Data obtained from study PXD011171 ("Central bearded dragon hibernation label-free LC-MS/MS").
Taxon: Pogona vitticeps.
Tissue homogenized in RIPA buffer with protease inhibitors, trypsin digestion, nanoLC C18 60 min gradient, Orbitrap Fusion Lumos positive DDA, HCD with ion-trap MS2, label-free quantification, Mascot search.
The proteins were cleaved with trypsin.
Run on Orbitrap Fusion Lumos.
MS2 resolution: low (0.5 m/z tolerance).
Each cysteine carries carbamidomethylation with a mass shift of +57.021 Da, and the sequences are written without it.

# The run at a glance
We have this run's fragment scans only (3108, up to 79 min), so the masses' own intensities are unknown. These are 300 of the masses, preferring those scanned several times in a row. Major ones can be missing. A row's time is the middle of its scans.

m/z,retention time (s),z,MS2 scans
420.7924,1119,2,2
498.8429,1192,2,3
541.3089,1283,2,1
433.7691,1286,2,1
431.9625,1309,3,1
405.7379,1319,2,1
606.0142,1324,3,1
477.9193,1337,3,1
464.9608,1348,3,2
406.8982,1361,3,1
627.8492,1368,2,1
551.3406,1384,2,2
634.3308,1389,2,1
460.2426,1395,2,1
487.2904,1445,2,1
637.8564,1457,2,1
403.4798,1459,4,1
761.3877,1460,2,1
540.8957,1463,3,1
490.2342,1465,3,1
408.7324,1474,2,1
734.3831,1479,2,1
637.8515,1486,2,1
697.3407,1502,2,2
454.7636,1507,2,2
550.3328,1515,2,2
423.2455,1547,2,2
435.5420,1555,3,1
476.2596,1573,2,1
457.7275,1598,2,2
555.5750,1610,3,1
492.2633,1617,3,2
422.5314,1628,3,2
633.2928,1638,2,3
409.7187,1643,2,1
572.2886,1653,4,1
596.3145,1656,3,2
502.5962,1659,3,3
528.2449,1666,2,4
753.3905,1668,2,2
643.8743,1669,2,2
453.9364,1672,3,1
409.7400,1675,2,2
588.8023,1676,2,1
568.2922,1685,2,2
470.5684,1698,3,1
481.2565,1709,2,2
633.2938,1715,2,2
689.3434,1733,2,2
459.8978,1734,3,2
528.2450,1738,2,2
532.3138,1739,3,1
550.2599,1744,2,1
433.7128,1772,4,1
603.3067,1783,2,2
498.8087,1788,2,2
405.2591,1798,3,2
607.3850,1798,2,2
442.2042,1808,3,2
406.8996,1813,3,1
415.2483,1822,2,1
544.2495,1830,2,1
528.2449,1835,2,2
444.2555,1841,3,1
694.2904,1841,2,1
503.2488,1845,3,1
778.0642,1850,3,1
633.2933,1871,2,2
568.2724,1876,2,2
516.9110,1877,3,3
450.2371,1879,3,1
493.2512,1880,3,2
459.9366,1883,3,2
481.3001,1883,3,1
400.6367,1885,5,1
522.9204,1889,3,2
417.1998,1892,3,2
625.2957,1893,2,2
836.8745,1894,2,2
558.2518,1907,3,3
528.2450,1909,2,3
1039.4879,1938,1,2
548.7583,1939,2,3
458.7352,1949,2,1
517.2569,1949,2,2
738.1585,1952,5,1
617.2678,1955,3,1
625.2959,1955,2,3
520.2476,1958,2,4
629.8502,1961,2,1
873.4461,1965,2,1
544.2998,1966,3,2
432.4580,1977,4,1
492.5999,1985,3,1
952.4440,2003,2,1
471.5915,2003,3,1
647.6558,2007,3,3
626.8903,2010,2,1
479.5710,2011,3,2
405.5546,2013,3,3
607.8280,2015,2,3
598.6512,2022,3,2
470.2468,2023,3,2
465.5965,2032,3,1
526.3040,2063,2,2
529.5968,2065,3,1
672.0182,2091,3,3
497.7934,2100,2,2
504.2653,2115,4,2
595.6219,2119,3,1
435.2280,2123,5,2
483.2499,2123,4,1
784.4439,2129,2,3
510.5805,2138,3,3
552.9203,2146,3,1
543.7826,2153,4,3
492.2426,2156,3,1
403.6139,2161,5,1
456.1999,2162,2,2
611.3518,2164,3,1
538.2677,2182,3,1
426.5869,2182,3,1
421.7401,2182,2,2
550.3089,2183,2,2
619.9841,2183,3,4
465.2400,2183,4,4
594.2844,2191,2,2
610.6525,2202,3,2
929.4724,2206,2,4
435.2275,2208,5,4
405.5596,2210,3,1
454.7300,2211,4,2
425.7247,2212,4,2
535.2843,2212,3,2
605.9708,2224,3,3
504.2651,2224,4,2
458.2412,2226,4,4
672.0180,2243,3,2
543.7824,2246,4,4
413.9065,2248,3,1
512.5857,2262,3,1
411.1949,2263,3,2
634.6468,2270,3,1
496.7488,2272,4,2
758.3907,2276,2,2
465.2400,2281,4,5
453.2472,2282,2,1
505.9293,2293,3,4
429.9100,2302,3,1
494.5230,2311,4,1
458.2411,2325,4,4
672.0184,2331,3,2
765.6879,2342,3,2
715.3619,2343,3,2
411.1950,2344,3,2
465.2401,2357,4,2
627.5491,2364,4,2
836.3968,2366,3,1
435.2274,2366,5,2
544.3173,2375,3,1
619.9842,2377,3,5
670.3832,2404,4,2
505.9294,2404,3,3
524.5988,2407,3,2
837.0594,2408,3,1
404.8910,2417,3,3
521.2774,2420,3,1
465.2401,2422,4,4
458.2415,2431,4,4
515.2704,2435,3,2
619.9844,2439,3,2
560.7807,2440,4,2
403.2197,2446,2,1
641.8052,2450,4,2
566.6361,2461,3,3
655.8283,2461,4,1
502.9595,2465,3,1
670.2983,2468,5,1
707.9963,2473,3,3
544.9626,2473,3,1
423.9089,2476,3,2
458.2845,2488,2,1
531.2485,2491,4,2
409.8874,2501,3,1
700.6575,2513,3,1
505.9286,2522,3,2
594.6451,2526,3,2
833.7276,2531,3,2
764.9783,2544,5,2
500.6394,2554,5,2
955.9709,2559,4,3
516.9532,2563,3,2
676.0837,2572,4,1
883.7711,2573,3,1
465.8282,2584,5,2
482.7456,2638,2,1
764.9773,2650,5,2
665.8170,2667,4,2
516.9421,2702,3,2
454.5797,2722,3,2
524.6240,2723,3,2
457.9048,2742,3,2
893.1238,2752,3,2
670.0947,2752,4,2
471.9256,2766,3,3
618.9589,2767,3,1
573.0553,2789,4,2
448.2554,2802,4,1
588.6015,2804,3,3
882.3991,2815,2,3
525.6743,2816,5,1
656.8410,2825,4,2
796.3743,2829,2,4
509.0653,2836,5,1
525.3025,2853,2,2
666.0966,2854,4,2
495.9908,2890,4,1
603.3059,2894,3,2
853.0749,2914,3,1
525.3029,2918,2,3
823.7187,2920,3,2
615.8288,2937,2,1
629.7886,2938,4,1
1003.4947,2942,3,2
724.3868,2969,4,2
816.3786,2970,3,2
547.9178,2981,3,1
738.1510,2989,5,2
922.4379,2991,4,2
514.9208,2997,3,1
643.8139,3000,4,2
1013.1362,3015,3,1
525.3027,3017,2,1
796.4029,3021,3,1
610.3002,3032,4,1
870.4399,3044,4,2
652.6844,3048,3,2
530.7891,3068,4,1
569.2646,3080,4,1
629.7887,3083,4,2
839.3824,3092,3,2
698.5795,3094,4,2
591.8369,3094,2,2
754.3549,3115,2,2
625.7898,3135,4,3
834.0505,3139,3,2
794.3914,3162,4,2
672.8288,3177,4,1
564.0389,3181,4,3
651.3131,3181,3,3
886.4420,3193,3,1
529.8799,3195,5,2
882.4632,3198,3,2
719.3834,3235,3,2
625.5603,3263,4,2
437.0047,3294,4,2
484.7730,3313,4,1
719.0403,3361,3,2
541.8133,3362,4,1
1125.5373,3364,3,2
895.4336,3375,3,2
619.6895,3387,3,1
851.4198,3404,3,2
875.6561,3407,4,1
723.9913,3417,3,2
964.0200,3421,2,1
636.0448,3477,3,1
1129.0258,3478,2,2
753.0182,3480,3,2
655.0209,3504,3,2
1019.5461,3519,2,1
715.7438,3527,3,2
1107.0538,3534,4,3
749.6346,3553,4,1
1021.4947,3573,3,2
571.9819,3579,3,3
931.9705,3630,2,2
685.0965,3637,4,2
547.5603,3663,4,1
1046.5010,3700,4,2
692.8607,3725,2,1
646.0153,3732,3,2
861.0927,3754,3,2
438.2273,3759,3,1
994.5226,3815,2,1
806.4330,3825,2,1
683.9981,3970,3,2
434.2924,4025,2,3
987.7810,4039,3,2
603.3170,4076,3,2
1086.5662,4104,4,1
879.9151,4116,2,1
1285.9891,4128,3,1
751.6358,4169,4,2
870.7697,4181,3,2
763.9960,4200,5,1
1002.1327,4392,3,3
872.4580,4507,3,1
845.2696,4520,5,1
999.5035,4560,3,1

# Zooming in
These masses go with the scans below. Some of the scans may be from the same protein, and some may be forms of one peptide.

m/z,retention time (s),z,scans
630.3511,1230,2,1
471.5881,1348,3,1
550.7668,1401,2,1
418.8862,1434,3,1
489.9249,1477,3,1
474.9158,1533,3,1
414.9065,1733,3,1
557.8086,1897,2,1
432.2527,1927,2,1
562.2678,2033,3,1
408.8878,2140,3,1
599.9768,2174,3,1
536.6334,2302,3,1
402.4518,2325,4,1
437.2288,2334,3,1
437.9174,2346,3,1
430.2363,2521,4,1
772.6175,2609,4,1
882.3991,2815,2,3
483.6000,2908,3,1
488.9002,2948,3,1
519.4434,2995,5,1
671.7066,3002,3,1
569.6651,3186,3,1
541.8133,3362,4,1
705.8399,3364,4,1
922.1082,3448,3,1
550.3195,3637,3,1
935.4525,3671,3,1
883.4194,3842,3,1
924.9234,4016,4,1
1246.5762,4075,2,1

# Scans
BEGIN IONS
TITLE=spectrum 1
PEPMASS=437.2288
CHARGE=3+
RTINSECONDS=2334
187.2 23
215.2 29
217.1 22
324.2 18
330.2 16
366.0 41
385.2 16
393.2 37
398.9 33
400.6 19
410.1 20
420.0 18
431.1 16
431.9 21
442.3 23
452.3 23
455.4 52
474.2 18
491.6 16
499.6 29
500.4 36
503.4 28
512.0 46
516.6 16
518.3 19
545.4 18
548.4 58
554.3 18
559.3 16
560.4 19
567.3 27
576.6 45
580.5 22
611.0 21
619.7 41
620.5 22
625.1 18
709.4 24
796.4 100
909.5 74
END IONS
Best hit: ASEILSEKNYR, probability 0.99
Protein: Nebulin isoform X1 (NEB, A0ABM5F1Q5)
Peak identities: 366.0 b7^2, 398.9 y6^2, 452.3 y3, 455.4 y7^2, 512.0 y8^2, 559.3 b10-H2O^2, 576.6 y9^2, 580.5 y4, 611.0 y10-H2O^2, 619.7 y10^2, 709.4 y5, 796.4 y6, 909.5 y7

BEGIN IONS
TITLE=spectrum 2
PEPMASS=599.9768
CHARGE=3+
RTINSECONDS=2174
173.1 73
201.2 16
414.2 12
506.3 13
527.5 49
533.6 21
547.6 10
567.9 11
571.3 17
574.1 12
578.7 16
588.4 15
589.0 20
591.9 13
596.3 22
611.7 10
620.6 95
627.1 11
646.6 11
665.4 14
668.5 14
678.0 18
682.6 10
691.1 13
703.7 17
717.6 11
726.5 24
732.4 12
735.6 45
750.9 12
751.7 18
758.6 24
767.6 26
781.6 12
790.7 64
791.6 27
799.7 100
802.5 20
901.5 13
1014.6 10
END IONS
Best hit: SLQDDPKLVHSM[Oxidation]NVAK, probability 0.50 or SIQDDPKLVHSM[Oxidation]NVAK, probability 0.50
Protein: Nebulin isoform X1 (NEB, A0ABM5F1Q5)
Peak identities (top candidate): 173.1 a2, 201.2 b2, 414.2 y11^3 or y4-NH3, 527.5 y14-H2O^3 or b14^3, 533.6 y14^3, 571.3 y15^3, 620.6 y11^2, 665.4 y6, 678.0 y12^2, 726.5 y13-H2O^2, 732.4 b13-H2O^2, 735.6 y13^2, 790.7 b14^2 or y14-H2O^2, 799.7 y14^2, 802.5 y7, 901.5 y8, 1014.6 y9

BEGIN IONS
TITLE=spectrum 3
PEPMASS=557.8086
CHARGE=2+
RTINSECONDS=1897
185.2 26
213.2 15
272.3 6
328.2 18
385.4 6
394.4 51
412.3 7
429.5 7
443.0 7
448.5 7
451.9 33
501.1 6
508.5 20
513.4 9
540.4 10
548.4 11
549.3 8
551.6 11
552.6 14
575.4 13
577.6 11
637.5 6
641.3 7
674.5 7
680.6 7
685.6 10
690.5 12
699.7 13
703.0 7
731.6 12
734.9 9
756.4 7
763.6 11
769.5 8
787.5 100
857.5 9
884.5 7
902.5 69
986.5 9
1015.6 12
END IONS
Best hit: VLDPDGKGSVK, probability 0.95
Protein: Myosin regulatory light chain 11 (MYL11, A0A6J0V8L8)
Peak identities: 185.2 a2, 213.2 b2, 328.2 b3, 385.4 y8-H2O^2, 394.4 y8^2, 443.0 y9-H2O^2, 451.9 y9^2, 508.5 y10^2, 540.4 b5, 575.4 y6, 690.5 y7, 769.5 y8-H2O, 787.5 y8, 884.5 y9-H2O, 902.5 y9, 1015.6 y10

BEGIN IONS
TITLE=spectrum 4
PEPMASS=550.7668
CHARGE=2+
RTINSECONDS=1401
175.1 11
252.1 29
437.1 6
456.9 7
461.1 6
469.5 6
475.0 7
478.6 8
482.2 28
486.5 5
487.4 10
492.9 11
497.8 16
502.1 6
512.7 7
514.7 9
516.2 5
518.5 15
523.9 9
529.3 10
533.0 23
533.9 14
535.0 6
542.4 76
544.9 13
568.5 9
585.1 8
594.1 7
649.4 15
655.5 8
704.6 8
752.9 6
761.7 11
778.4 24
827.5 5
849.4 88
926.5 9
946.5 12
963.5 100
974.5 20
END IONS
Best hit: HNAETMNKR, probability 0.90
Protein: Nebulin isoform X1 (NEB, A0ABM5F1Q5)
Peak identities: 175.1 y1, 252.1 b2, 482.2 y8^2, 649.4 y5, 778.4 y6, 849.4 y7, 926.5 b8, 946.5 y8-NH3, 963.5 y8

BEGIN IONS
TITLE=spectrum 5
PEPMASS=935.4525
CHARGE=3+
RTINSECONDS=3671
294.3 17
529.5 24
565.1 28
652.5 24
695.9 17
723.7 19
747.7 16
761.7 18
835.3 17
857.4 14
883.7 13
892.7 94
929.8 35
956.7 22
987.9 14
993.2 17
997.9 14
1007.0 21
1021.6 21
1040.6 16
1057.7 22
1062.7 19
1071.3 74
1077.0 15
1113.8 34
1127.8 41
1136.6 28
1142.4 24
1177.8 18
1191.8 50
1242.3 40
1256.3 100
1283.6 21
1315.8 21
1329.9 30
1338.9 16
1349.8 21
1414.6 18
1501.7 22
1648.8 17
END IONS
Best hit: RRAAAEGGSSNVFSMFDQTQIQEFK, probability 0.99
Protein: Myosin regulatory light chain 11 (MYL11, A0A6J0V8L8)
Peak identities: 294.3 y2, 529.5 b11^2, 652.5 b13^2, 695.9 b14^2, 761.7 b15^2, 835.3 b16^2, 883.7 y24^3 or b17-H2O^2, 892.7 b17^2, 929.8 precursor-H2O^3, 956.7 b18^2, 997.9 b19-H2O^2, 1007.0 b19^2, 1021.6 y8, 1040.6 b11-NH3, 1057.7 b11, 1071.3 b20^2, 1127.8 b21^2, 1136.6 y9, 1191.8 b22^2, 1256.3 b23^2, 1283.6 y10, 1315.8 y24-H2O^2, 1329.9 b24^2, 1414.6 y11, 1501.7 y12, 1648.8 y13

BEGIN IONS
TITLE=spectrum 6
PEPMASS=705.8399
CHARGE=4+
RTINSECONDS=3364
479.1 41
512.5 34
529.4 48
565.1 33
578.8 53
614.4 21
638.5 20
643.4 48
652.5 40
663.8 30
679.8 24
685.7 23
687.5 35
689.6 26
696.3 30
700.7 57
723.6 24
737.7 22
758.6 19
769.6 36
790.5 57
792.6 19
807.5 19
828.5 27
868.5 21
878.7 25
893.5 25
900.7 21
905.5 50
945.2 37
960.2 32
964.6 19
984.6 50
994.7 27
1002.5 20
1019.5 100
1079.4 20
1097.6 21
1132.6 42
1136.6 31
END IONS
Compared with scan 5, this peptide measures about 15.99 Da heavier. Recurring here: that scan's b11^2, b13^2, b14^2 and y9. Moved by the same mass, divided by the ion's charge: that scan's b17^2 to 900.7, b18^2 to 964.6, b20^2 to 1079.4.
Best hit: RRAAAEGGSSNVFSM[Oxidation]FDQTQIQEFK, probability 0.90
Protein: Myosin regulatory light chain 11 (MYL11, A0A6J0V8L8)
Peak identities: 529.4 b11^2, 578.8 b12^2, 638.5 b6-NH3, 643.4 b18^3 or b13-H2O^2, 652.5 b13^2, 696.3 b14^2, 769.6 b15^2 or b8, 792.6 y6, 828.5 a9, 893.5 y7, 900.7 b17^2, 964.6 b18^2, 1079.4 b20^2, 1136.6 y9

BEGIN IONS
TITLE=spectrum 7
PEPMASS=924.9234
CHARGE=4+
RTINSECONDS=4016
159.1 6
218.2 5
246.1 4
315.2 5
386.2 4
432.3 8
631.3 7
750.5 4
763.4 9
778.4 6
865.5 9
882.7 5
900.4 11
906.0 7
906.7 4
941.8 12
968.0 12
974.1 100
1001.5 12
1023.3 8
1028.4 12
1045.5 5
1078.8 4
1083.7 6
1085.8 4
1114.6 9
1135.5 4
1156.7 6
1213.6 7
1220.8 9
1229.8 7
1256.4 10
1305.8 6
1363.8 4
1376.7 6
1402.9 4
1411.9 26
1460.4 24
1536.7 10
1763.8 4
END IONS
Best hit: NMWQAFPPDVAGNVDYKNICYVITHGEDKEGE, probability 0.99
Protein: Myosin regulatory light chain 11 (MYL11, A0A6J0V8L8)
Peak identities: 159.1 W immonium, 218.2 a2, 246.1 b2, 432.3 b3, 631.3 b5, 750.5 a6, 763.4 y7, 778.4 b6, 882.7 y15^2, 900.4 y8, 941.8 y25^3, 974.1 y26^3, 1001.5 y9, 1028.4 y17^2, 1085.8 y18^2, 1114.6 y10, 1135.5 y19^2, 1213.6 y11, 1220.8 y21^2, 1256.4 y22^2, 1305.8 y23^2, 1376.7 y12, 1402.9 y25-H2O^2, 1411.9 y25^2, 1460.4 y26^2, 1536.7 y13, 1763.8 y15

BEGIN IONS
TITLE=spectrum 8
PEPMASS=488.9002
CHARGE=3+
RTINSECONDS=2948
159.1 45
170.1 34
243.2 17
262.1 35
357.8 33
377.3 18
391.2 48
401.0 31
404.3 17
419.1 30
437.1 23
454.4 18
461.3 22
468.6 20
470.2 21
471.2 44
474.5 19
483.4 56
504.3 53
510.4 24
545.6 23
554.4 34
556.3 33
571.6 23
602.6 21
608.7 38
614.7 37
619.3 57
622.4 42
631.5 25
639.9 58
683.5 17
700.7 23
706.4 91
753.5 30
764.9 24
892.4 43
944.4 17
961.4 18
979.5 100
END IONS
Best hit: WGNKSWSDLESR, probability 0.99
Protein: Protein phosphatase 1 regulatory subunit 3A (PPP1R3A, A0A6J0TEA7)
Peak identities: 159.1 W immonium, 262.1 y2, 391.2 y3, 504.3 y4, 554.4 y9^2, 556.3 b5-NH3, 602.6 b10^2 or y10-H2O^2, 619.3 y5, 639.9 y11^2, 706.4 y6, 892.4 y7, 944.4 b8-NH3, 961.4 b8, 979.5 y8

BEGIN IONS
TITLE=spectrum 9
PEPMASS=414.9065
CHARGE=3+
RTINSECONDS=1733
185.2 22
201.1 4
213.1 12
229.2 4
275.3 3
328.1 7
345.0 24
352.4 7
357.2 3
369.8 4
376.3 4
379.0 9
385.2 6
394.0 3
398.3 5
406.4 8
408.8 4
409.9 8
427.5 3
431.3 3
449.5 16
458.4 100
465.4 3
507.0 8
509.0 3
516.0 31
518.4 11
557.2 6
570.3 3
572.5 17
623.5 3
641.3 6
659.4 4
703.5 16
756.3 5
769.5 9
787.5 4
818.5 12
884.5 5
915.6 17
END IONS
Against scan 3, this peptide measures about 128.10 Da heavier. The peaks in common include that scan's b2 and b3. Moved by the same mass, divided by the ion's charge: that scan's y6 to 703.5 (y7 here), y7 to 818.5 (y8 here), y8 to 915.6 (y9 here), y8^2 to 458.4 (y9^2 here), y9^2 to 516.0 (y10^2 here).
Best hit: VLDPDGKGSVKK, probability 0.99
Protein: Myosin regulatory light chain 11 (MYL11, A0A6J0V8L8)
Peak identities: 185.2 a2, 213.1 b2, 275.3 y2, 328.1 b3, 352.4 y7^2, 357.2 y3-NH3, 409.9 y8^2, 449.5 y9-H2O^2, 458.4 y9^2, 507.0 y10-H2O^2, 516.0 y10^2, 518.4 y5, 572.5 y11^2, 703.5 y7, 818.5 y8, 915.6 y9

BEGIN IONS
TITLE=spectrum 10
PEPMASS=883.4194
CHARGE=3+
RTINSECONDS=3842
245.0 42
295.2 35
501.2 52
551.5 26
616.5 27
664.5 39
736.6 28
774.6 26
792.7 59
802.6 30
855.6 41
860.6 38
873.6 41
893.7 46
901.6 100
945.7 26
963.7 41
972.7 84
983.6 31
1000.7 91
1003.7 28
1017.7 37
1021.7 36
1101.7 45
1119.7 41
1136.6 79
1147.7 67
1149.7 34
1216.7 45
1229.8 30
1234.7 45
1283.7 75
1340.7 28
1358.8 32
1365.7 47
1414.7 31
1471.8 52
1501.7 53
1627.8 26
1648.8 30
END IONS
Compared with scan 5, the neutral mass is about 156.10 Da lighter. The peaks in common include that scan's y8, y9, y10, y11, y12 and y13. Shifted by that mass: scan 5's b11 to 901.6 (b10 here).
Best hit: RAAAEGGSSNVFSMFDQTQIQEFK, probability 0.90
Protein: Myosin regulatory light chain 11 (MYL11, A0A6J0V8L8)
Peak identities: 501.2 b11^2, 551.5 y4, 664.5 y5, 774.6 y6-H2O, 792.7 y6, 893.7 y7, 901.6 b10, 1000.7 b11, 1003.7 y8-H2O, 1021.7 y8, 1136.6 y9, 1147.7 b12, 1234.7 b13, 1283.7 y10, 1365.7 b14, 1414.7 y11, 1501.7 y12, 1627.8 b16, 1648.8 y13

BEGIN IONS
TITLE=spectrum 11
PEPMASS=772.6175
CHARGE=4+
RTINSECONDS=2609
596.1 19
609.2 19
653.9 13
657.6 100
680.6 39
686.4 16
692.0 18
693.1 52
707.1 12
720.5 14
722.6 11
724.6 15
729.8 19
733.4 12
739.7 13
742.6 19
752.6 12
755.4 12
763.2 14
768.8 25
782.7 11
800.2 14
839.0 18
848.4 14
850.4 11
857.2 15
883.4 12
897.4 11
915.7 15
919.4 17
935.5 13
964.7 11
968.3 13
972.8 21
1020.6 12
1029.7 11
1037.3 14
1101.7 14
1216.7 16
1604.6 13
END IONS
Best hit: VTEPSATAEEEDDDDVAPPVVAPRPDHTK, probability 0.90
Protein: non-specific serine/threonine protein kinase (PAK2, A0A6J0T4V1)
Peak identities: 609.2 y11^2, 657.6 y12^2, 686.4 b7, 692.0 y19^3, 693.1 y13^2, 742.6 y14^2, 800.2 y15^2, 850.4 y7, 972.8 y18^2, 1020.6 y9, 1037.3 y19^2, 1101.7 y20^2 or y10-H2O, 1216.7 y11, 1604.6 b15

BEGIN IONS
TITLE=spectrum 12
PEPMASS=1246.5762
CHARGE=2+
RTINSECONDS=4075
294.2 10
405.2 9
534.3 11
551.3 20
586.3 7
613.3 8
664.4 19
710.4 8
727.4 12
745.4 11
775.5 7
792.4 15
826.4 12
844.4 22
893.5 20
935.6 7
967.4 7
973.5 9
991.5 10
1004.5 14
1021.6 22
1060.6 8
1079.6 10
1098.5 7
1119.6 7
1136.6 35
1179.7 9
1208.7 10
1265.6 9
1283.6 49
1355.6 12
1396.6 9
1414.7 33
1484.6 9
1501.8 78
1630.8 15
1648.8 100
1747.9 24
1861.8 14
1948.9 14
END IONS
Relative to scan 10, this peptide measures about 156.10 Da lighter. Shared peaks include scan 10's y6, y7, y8, y9, y10, y11, y12 and y13. Moved by the same mass: scan 10's b10 to 745.4 (b9 here), b11 to 844.4 (b10 here), b12 to 991.5 (b11 here).
Best hit: AAAEGGSSNVFSMFDQTQIQEFK, probability 0.99
Protein: Myosin regulatory light chain 11 (MYL11, A0A6J0V8L8)
Peak identities: 294.2 y2, 405.2 y3-H2O, 534.3 y4-NH3, 551.3 y4, 613.3 b8-H2O, 664.4 y5, 727.4 b9-H2O, 745.4 b9, 775.5 y6-NH3, 792.4 y6, 826.4 b10-H2O, 844.4 b10, 893.5 y7, 973.5 b11-H2O, 991.5 b11, 1004.5 y8-NH3, 1021.6 y8, 1060.6 b12-H2O, 1119.6 y9-NH3, 1136.6 y9, 1265.6 y10-H2O, 1283.6 y10, 1414.7 y11, 1484.6 y12-NH3, 1501.8 y12, 1630.8 y13-H2O, 1648.8 y13, 1747.9 y14, 1861.8 y15, 1948.9 y16

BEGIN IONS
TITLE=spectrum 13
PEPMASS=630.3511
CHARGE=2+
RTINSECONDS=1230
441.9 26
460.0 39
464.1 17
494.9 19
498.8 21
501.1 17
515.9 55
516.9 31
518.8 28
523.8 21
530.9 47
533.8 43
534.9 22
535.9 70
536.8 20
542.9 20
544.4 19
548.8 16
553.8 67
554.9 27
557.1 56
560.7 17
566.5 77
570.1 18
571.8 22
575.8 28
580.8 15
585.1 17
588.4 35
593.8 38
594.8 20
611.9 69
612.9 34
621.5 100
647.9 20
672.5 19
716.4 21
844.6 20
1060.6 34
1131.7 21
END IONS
Best hit: KASEKKPASGEK, probability 0.99
Protein: Serpin H1 (SERPINH1, A0ABM5FVX0)
Peak identities: 530.9 y10^2, 544.4 b5, 566.5 y11^2, 588.4 y6, 621.5 precursor-H2O^2, 672.5 b6, 716.4 y7, 844.6 y8, 1060.6 y10, 1131.7 y11

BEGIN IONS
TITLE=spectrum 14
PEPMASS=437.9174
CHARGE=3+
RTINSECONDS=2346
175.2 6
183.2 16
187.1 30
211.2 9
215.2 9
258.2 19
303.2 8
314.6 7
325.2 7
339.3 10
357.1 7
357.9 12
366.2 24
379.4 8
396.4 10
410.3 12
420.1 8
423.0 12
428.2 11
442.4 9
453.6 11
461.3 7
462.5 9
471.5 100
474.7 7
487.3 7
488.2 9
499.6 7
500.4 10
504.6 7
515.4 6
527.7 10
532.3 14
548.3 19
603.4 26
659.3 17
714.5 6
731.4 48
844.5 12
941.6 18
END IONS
Best hit: ADAIPIQAAKASR, probability 0.99
Protein: Nebulin isoform X1 (NEB, A0ABM5F1Q5)
Peak identities: 175.2 y1, 187.1 b2, 258.2 b3, 314.6 y9^3, 366.2 y7^2, 423.0 y8^2, 461.3 y4, 462.5 y9-H2O^2, 471.5 y9^2, 515.4 y5-NH3, 527.7 y10^2, 532.3 y5, 603.4 y6, 714.5 y7-NH3, 731.4 y7, 844.5 y8, 941.6 y9

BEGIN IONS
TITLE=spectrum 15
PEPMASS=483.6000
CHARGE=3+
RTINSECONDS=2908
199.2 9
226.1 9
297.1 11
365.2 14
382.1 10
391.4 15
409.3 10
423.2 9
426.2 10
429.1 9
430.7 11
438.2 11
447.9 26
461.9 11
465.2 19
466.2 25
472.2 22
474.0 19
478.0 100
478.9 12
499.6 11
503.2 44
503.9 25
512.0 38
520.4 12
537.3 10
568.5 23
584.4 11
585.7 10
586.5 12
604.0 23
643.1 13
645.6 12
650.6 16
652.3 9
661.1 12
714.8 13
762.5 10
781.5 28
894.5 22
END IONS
Best hit: QNALQLSDRLYK, probability 0.99
Protein: Nebulin isoform X1 (NEB, A0ABM5F1Q5)
Peak identities: 226.1 b2-NH3, 297.1 b3-NH3, 391.4 y6^2, 409.3 b4-H2O, 423.2 y3, 447.9 y7^2, 478.0 precursor-H2O^3, 503.2 y8-H2O^2 or y8-NH3^2, 512.0 y8^2, 537.3 b5-H2O, 568.5 y9^2, 604.0 y10^2, 643.1 b11-H2O^2, 661.1 y11^2, 781.5 y6, 894.5 y7

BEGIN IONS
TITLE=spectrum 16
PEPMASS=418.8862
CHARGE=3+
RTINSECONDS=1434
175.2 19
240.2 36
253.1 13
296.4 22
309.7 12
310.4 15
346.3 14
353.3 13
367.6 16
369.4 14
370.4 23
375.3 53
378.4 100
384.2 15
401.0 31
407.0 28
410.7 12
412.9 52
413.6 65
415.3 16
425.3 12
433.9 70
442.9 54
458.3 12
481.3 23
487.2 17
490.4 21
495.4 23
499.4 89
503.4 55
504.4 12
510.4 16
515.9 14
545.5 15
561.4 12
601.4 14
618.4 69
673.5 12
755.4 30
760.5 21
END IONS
Best hit: EKIEHDKAER, probability 0.99
Protein: UBX domain-containing protein 1 (UBXN1, A0ABM5F560)
Peak identities: 175.2 y1, 240.2 b2-H2O, 309.7 y5^2, 353.3 b3-H2O, 369.4 y6-H2O^2, 375.3 y3, 378.4 y6^2, 412.9 precursor-H2O^3, 442.9 y7^2, 490.4 y8-H2O^2, 499.4 y8^2, 503.4 y4, 504.4 y4 13C, 618.4 y5, 755.4 y6

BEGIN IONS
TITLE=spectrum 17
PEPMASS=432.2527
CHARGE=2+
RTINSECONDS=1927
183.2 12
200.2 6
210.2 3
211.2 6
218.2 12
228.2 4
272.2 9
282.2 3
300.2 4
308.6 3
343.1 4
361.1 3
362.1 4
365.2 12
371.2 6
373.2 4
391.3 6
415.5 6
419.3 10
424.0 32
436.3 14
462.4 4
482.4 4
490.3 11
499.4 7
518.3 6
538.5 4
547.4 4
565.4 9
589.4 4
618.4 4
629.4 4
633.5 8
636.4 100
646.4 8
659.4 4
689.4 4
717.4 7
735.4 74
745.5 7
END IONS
Best hit: KVAEAFAK, probability 0.99
Protein: Glycerol-3-phosphate dehydrogenase [NAD(+)] (GPD1, A0A6J0SY60)
Peak identities: 210.2 b2-H2O, 211.2 b2-NH3, 218.2 y2, 228.2 b2, 282.2 b3-NH3, 365.2 y3, 419.3 y4-NH3, 436.3 y4, 482.4 b5-NH3, 499.4 b5, 547.4 y5-H2O, 565.4 y5, 629.4 b6-NH3, 636.4 y6, 646.4 b6, 689.4 a7, 735.4 y7

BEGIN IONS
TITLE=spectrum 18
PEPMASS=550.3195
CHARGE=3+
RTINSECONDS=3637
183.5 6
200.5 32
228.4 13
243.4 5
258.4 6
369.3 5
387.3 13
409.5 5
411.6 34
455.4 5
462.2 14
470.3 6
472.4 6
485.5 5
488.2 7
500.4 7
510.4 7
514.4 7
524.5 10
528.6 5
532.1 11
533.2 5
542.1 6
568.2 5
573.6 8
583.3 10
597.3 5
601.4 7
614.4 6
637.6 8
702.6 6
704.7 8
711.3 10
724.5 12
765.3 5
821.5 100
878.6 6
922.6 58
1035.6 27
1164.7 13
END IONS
Best hit: NLSGLEITPSLLHVR, probability 0.99
Protein: Nebulin isoform X1 (NEB, A0ABM5F1Q5)
Peak identities: 200.5 a2, 228.4 b2, 411.6 y7^2, 462.2 y8^2, 485.5 b5, 524.5 y4, 583.3 y10^2, 597.3 b6-NH3, 614.4 b6, 637.6 y5, 702.6 y13-H2O^2, 711.3 y13^2, 724.5 y6, 821.5 y7, 922.6 y8, 1035.6 y9, 1164.7 y10

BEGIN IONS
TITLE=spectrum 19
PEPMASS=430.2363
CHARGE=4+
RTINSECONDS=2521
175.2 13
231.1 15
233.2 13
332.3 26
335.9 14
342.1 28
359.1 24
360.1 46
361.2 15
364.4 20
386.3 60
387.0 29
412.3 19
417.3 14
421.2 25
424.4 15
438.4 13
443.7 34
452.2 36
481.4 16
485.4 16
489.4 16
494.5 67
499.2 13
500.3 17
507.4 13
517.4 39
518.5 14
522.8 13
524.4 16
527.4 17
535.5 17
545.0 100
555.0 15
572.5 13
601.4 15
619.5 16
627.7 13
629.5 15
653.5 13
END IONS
Best hit: GKPYAITTDTPELRR, probability 0.99
Protein: Nebulin isoform X1 (NEB, A0ABM5F1Q5)
Peak identities: 175.2 y1, 335.9 y5^2, 386.3 y6^2, 443.7 y7^2, 494.5 y8^2, 499.2 b5-H2O, 500.3 b5-NH3, 517.4 b5, 518.5 b5 13C, 545.0 y9^2, 601.4 y10^2

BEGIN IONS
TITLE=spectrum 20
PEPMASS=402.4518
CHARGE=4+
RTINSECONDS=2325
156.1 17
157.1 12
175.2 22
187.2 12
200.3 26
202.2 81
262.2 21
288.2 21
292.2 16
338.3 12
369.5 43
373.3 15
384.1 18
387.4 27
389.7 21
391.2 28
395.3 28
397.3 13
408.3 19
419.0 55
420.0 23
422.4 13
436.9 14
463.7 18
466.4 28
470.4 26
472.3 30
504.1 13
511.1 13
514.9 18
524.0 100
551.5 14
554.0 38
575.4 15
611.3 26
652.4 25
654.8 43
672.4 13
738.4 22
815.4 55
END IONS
Best hit: NIASDYKYKEGYR, probability 0.99
Protein: Nebulin isoform X1 (NEB, A0ABM5F1Q5)
Peak identities: 175.2 y1, 200.3 a2, 338.3 y2, 369.5 y8^3, 395.3 y3, 408.3 y6^2 or y9^3, 472.3 y7^2, 554.0 y8^2, 611.3 y9^2, 652.4 y5, 654.8 y10^2, 815.4 y6

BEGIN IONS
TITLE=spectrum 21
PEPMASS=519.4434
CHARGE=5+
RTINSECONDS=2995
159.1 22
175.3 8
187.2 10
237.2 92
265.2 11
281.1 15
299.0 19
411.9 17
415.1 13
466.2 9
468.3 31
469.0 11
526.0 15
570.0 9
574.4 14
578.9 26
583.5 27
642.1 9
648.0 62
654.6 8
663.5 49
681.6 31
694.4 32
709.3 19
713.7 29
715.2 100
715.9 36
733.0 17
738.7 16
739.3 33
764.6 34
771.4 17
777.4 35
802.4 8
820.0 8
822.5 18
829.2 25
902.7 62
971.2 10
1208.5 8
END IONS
Best hit: TYDATTHFETTCDDIKDIYKR, probability 0.99
Protein: Rab GDP dissociation inhibitor (GDI2, A0ABM5GLL2)
Peak identities: 175.3 y1, 237.2 a2, 265.2 b2, 411.9 y6^2, 466.2 y3, 468.3 y7^2, 526.0 y8^2, 583.5 y9^2, 648.0 y15^3, 654.6 y10-H2O^2, 663.5 y10^2, 681.6 y16^3, 694.4 y5, 713.7 y11^2, 715.2 b12^2 or y17^3, 764.6 y12^2, 777.4 y19^3, 820.0 y13-H2O^2, 822.5 y6, 829.2 y13^2, 902.7 y14^2, 971.2 y15^2

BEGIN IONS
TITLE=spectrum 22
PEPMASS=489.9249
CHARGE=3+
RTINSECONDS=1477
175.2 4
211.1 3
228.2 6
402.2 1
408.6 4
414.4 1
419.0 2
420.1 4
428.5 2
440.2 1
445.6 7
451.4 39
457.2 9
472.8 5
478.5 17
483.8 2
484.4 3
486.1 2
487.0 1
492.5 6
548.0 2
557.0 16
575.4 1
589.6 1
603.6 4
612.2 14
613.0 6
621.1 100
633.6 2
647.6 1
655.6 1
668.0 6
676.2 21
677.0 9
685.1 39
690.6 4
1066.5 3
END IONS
Best hit: VQQEQKMRQHR, probability 0.99
Protein: Voltage-dependent L-type calcium channel subunit beta-1 (CACNB1, A0ABM5GRN2)
Peak identities: 175.2 y1, 211.1 b2-NH3, 228.2 b2, 457.2 y10^3 or a4, 492.5 y7^2, 557.0 y8^2, 612.2 y9-H2O^2 or y9-NH3^2, 621.1 y9^2, 676.2 y10-H2O^2 or y10-NH3^2, 685.1 y10^2

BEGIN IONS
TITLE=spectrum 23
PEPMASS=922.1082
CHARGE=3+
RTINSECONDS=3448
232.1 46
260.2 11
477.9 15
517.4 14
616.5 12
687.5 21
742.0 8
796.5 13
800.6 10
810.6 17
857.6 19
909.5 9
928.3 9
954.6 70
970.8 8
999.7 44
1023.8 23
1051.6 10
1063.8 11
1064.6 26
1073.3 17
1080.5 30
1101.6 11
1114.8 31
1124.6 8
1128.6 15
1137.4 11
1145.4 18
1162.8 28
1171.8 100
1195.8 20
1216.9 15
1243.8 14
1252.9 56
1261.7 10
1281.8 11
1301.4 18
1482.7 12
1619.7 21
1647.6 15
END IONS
Best hit: TTECQVAELIHQDDSKILYCNAR, probability 0.99
Protein: exo-alpha-sialidase (LOC110078166, A0ABM5FVW9)
Peak identities: 742.0 y12^2, 796.5 y6, 810.6 y13^2, 909.5 y7, 928.3 b16^2, 1023.8 y17^2, 1073.3 y18^2, 1124.6 y9, 1137.4 y19^2, 1145.4 b10, 1216.9 y20^2, 1281.8 y21^2, 1482.7 y12, 1619.7 y13

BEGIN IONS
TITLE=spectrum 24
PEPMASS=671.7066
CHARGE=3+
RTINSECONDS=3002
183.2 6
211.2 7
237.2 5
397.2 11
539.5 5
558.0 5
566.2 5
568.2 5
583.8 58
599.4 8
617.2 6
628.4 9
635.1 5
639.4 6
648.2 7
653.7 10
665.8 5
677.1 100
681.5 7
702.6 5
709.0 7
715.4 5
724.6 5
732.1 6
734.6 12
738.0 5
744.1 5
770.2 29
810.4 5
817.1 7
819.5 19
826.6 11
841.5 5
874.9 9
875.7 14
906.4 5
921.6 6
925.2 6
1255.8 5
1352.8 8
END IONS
Best hit: YTPLADPPDVELAKKVTR, probability 0.99
Protein: Nebulin isoform X1 (NEB, A0ABM5F1Q5)
Peak identities: 237.2 a2, 583.8 y16^3, 628.4 y11^2, 665.8 precursor-H2O^3, 677.1 y12^2, 702.6 y6, 734.6 y13^2, 770.2 y14^2, 826.6 y15^2, 874.9 y16^2, 1255.8 y11, 1352.8 y12

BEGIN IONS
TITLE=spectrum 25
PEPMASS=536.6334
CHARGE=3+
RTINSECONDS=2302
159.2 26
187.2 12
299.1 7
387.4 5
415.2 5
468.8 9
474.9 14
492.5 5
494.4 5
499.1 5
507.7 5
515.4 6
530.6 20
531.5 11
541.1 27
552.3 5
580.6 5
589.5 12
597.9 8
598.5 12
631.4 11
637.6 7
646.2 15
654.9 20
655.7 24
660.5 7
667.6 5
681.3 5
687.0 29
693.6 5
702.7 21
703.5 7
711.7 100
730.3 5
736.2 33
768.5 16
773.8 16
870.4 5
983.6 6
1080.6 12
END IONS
Best hit: SVLNNPSKHTIIER, probability 0.99
Protein: Voltage-dependent L-type calcium channel subunit beta-1 (CACNB1, A0ABM5GRN2)
Peak identities: 159.2 a2, 187.2 b2, 474.9 y12^3, 492.5 y8^2, 507.7 y13^3, 541.1 y9^2, 597.9 y10^2, 631.4 y5, 654.9 y11^2, 711.7 y12^2, 768.5 y6, 983.6 y8, 1080.6 y9

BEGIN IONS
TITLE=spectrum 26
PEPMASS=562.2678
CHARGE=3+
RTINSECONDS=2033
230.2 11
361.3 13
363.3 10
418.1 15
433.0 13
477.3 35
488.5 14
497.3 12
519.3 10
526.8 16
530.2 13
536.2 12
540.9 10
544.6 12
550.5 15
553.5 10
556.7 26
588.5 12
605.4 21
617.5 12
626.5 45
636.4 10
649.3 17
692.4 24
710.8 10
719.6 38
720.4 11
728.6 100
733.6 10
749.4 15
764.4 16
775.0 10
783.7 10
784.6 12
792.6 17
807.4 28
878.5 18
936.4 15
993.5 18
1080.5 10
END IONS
Best hit: TQSRYLEDSQNTSR, probability 0.99
Protein: Protein phosphatase 1 regulatory subunit 3A (PPP1R3A, A0A6J0TEA7)
Peak identities: 230.2 b2, 363.3 y3, 477.3 y4, 488.5 b8-H2O^2, 497.3 b8^2, 540.9 b9^2, 556.7 precursor-H2O^3, 605.4 y5, 636.4 b5, 692.4 y6, 719.6 y12-H2O^2, 728.6 y12^2, 749.4 b6, 792.6 y13^2, 807.4 y7, 878.5 b7, 936.4 y8, 993.5 b8, 1080.5 b9

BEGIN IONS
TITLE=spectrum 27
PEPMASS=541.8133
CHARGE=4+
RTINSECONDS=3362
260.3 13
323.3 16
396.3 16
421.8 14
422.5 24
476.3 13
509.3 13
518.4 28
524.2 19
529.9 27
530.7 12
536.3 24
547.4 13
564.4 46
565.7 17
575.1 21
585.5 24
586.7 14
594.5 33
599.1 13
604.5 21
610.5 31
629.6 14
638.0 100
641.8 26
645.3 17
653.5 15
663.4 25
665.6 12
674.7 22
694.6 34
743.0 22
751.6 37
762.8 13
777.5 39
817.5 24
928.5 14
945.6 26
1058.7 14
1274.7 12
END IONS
Best hit: KLPGPAVNLSEIQNVKSELK, probability 0.99
Protein: Small muscular protein (SMPX, A0A6J0TBH1)
Peak identities: 260.3 y2, 396.3 b4, 476.3 y4, 529.9 y9^2, 547.4 b6-NH3, 564.4 b6, 585.5 y10-H2O^2, 594.5 y10^2, 604.5 y5, 610.5 b12^2, 638.0 y11^2, 641.8 y18^3, 663.4 b7, 665.6 b13-H2O^2, 674.7 b13^2, 694.6 y12^2, 751.6 y13^2, 777.5 b8, 817.5 y7, 928.5 y8-NH3, 945.6 y8, 1058.7 y9, 1274.7 y11

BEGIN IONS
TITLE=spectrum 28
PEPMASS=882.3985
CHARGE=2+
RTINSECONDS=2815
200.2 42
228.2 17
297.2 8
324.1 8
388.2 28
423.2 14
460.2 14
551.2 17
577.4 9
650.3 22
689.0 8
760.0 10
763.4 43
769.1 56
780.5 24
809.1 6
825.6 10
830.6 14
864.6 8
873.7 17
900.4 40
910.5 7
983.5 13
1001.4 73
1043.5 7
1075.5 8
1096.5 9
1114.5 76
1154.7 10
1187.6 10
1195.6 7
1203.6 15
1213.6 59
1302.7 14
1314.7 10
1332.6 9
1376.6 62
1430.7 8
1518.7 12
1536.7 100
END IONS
Relative to scan 7, the neutral mass is about 1932.88 Da lighter. Shared peaks include scan 7's y8, y9, y10, y11, y12 and y13.
Best hit: NICYVITHGEDKEGE, probability 0.99
Protein: Myosin regulatory light chain 11 (MYL11, A0A6J0V8L8)
Peak identities: 200.2 a2, 228.2 b2, 388.2 b3, 551.2 b4, 577.4 y5, 650.3 b5, 689.0 y12^2, 760.0 y13-H2O^2, 763.4 b6 or y7, 769.1 y13^2, 780.5 b13^2, 809.1 b14^2, 825.6 y14^2, 864.6 b7, 873.7 precursor-H2O^2, 900.4 y8, 983.5 b8-H2O, 1001.4 y9, 1096.5 y10-H2O, 1114.5 y10, 1187.6 b10, 1195.6 y11-H2O, 1213.6 y11, 1302.7 b11, 1376.6 y12, 1430.7 b12, 1518.7 y13-H2O, 1536.7 y13

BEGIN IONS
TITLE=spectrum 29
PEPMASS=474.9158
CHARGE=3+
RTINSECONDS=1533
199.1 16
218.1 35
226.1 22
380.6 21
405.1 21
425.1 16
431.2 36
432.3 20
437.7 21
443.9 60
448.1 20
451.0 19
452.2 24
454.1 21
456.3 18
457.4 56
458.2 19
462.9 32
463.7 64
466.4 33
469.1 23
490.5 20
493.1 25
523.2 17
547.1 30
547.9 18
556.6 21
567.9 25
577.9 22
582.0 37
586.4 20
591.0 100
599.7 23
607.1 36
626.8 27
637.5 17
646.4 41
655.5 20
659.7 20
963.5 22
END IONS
Best hit: NQSNVQYKKDAK, probability 0.60
Protein: Nebulin isoform X1 (NEB, A0ABM5F1Q5), if the peptide is right
Peak identities: 218.1 y2, 226.1 b2-NH3, 469.1 precursor-H2O^3, 490.5 y8^2, 547.1 y9^2, 591.0 y10^2

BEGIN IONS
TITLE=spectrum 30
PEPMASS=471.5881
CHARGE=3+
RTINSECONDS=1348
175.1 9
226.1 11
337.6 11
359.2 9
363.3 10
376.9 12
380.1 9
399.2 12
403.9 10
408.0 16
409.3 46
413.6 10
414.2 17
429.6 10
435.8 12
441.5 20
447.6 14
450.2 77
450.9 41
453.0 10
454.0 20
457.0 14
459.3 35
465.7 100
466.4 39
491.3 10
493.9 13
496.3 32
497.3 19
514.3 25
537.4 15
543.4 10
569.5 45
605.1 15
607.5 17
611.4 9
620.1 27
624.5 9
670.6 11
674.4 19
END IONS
Best hit: QAKADPQHKPHR, probability 0.99
Protein: Atypical kinase COQ8A, mitochondrial (COQ8A, A0A6J0UWB3)
Peak identities: 175.1 y1, 399.2 b4, 409.3 y3, 450.2 y7^2, 465.7 precursor-H2O^3, 496.3 b5-H2O, 514.3 b5, 537.4 y4, 543.4 y9^2, 607.5 y10^2, 620.1 b11^2, 674.4 y5

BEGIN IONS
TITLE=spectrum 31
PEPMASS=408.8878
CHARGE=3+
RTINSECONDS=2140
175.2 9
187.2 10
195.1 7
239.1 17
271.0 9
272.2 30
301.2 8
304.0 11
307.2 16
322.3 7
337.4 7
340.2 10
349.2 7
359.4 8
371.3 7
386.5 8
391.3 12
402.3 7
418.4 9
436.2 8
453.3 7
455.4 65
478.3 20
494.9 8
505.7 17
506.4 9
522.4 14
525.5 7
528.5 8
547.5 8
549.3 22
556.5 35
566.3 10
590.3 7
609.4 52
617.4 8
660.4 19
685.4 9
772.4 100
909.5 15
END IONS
Best hit: ITTHYSIHPR, probability 0.99
Protein: Electron transfer flavoprotein-ubiquinone oxidoreductase (ETFDH, A0A6J0SL30)
Peak identities: 175.2 y1, 187.2 a2, 272.2 y2, 304.0 y7^3, 371.3 y9^3, 391.3 y3-H2O, 453.3 b4, 455.4 y7^2, 505.7 y8^2, 522.4 y4, 547.5 y9-H2O^2, 556.5 y9^2, 609.4 y5, 685.4 b6-H2O, 772.4 y6, 909.5 y7

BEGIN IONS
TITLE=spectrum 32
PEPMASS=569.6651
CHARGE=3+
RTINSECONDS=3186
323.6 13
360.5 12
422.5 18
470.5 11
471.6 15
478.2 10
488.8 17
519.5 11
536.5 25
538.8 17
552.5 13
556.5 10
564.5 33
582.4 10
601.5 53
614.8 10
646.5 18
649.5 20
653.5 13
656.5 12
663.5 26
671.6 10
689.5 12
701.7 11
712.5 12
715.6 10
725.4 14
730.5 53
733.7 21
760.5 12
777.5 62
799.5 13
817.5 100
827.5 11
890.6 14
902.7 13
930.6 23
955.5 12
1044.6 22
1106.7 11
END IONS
Against scan 27, this peptide measures about 457.25 Da lighter. Recurring here: scan 27's b6, b7 and b8. Shifted by that mass: scan 27's y7 to 360.5 (y3 here), y9 to 601.5 (y5 here), y11 to 817.5 (y7 here).
Best hit: KLPGPAVNLSEIQNVK, probability 0.99
Protein: Small muscular protein (SMPX, A0A6J0TBH1)
Peak identities: 360.5 y3, 564.5 b6, 601.5 y5, 646.5 b7-NH3, 656.5 y12^2, 663.5 b7, 712.5 y6-H2O, 730.5 y6, 733.7 y14^2, 777.5 b8, 817.5 y7, 890.6 b9, 930.6 y8, 1044.6 y9, 1106.7 b11

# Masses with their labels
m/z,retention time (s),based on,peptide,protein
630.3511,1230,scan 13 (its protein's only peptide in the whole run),KASEKKPASGEK,SERPINH1 (rests on one peptide)
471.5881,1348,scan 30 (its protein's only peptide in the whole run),QAKADPQHKPHR,COQ8A (rests on one peptide)
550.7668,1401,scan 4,HNAETMNKR,NEB
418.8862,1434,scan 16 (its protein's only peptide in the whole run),EKIEHDKAER,UBXN1 (rests on one peptide)
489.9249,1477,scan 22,VQQEQKMRQHR,CACNB1
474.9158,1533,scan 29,NQSNVQYKKDAK (uncertain),"NEB, if the peptide is right"
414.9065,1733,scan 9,VLDPDGKGSVKK,MYL11
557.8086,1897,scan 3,VLDPDGKGSVK,MYL11
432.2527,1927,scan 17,KVAEAFAK,GPD1
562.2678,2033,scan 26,TQSRYLEDSQNTSR,PPP1R3A
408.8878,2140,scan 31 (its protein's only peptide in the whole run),ITTHYSIHPR,ETFDH (rests on one peptide)
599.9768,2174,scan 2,SLQDDPKLVHSM[Oxidation]NVAK (I or L uncertain),NEB
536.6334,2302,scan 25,SVLNNPSKHTIIER,CACNB1
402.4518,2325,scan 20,NIASDYKYKEGYR,NEB
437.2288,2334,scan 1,ASEILSEKNYR,NEB
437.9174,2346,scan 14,ADAIPIQAAKASR,NEB
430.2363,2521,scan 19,GKPYAITTDTPELRR,NEB
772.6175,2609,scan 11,VTEPSATAEEEDDDDVAPPVVAPRPDHTK,PAK2
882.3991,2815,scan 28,NICYVITHGEDKEGE,MYL11
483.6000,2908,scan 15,QNALQLSDRLYK,NEB
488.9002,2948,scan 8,WGNKSWSDLESR,PPP1R3A
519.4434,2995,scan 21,TYDATTHFETTCDDIKDIYKR,GDI2
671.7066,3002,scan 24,YTPLADPPDVELAKKVTR,NEB
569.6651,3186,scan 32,KLPGPAVNLSEIQNVK,SMPX
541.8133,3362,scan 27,KLPGPAVNLSEIQNVKSELK,SMPX
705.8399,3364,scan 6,RRAAAEGGSSNVFSM[Oxidation]FDQTQIQEFK,MYL11
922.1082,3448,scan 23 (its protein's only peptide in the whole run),TTECQVAELIHQDDSKILYCNAR,exo-alpha-sialidase (A0ABM5FVW9) (rests on one peptide)
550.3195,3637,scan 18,NLSGLEITPSLLHVR,NEB
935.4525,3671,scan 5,RRAAAEGGSSNVFSMFDQTQIQEFK,MYL11
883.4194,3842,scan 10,RAAAEGGSSNVFSMFDQTQIQEFK,MYL11
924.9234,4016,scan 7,NMWQAFPPDVAGNVDYKNICYVITHGEDKEGE,MYL11
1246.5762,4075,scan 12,AAAEGGSSNVFSMFDQTQIQEFK,MYL11

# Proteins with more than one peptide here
- Scans 1, 2, 4, 14, 15, 18, 19, 20 and 24: 9 peptides of Nebulin isoform X1 (NEB, A0ABM5F1Q5). These scans cover residues 108-122, 251-268, 1247-1258, 1344-1359, 2040-2052, 2434-2444, 2952-2960, 3269-3281 and 6465-6479 of its 7282 residues. Scan 29 may belong here too.
- Scans 3, 5, 6, 7, 9, 10, 12 and 28: 7 peptides of Myosin regulatory light chain 11 (MYL11, A0A6J0V8L8). These scans cover residues 8-32, 107-118 and 139-170 of its 170 residues.
- Scans 8 and 26: 2 peptides of Protein phosphatase 1 regulatory subunit 3A (PPP1R3A, A0A6J0TEA7). These scans cover residues 709-722 and 795-806 of its 1264 residues.
- Scans 22 and 25: 2 peptides of Voltage-dependent L-type calcium channel subunit beta-1 (CACNB1, A0ABM5GRN2). These scans cover residues 171-181 and 327-340 of its 663 residues.
- Scans 27 and 32: 2 peptides of Small muscular protein (SMPX, A0A6J0TBH1). These scans cover residues 60-79 of its 86 residues.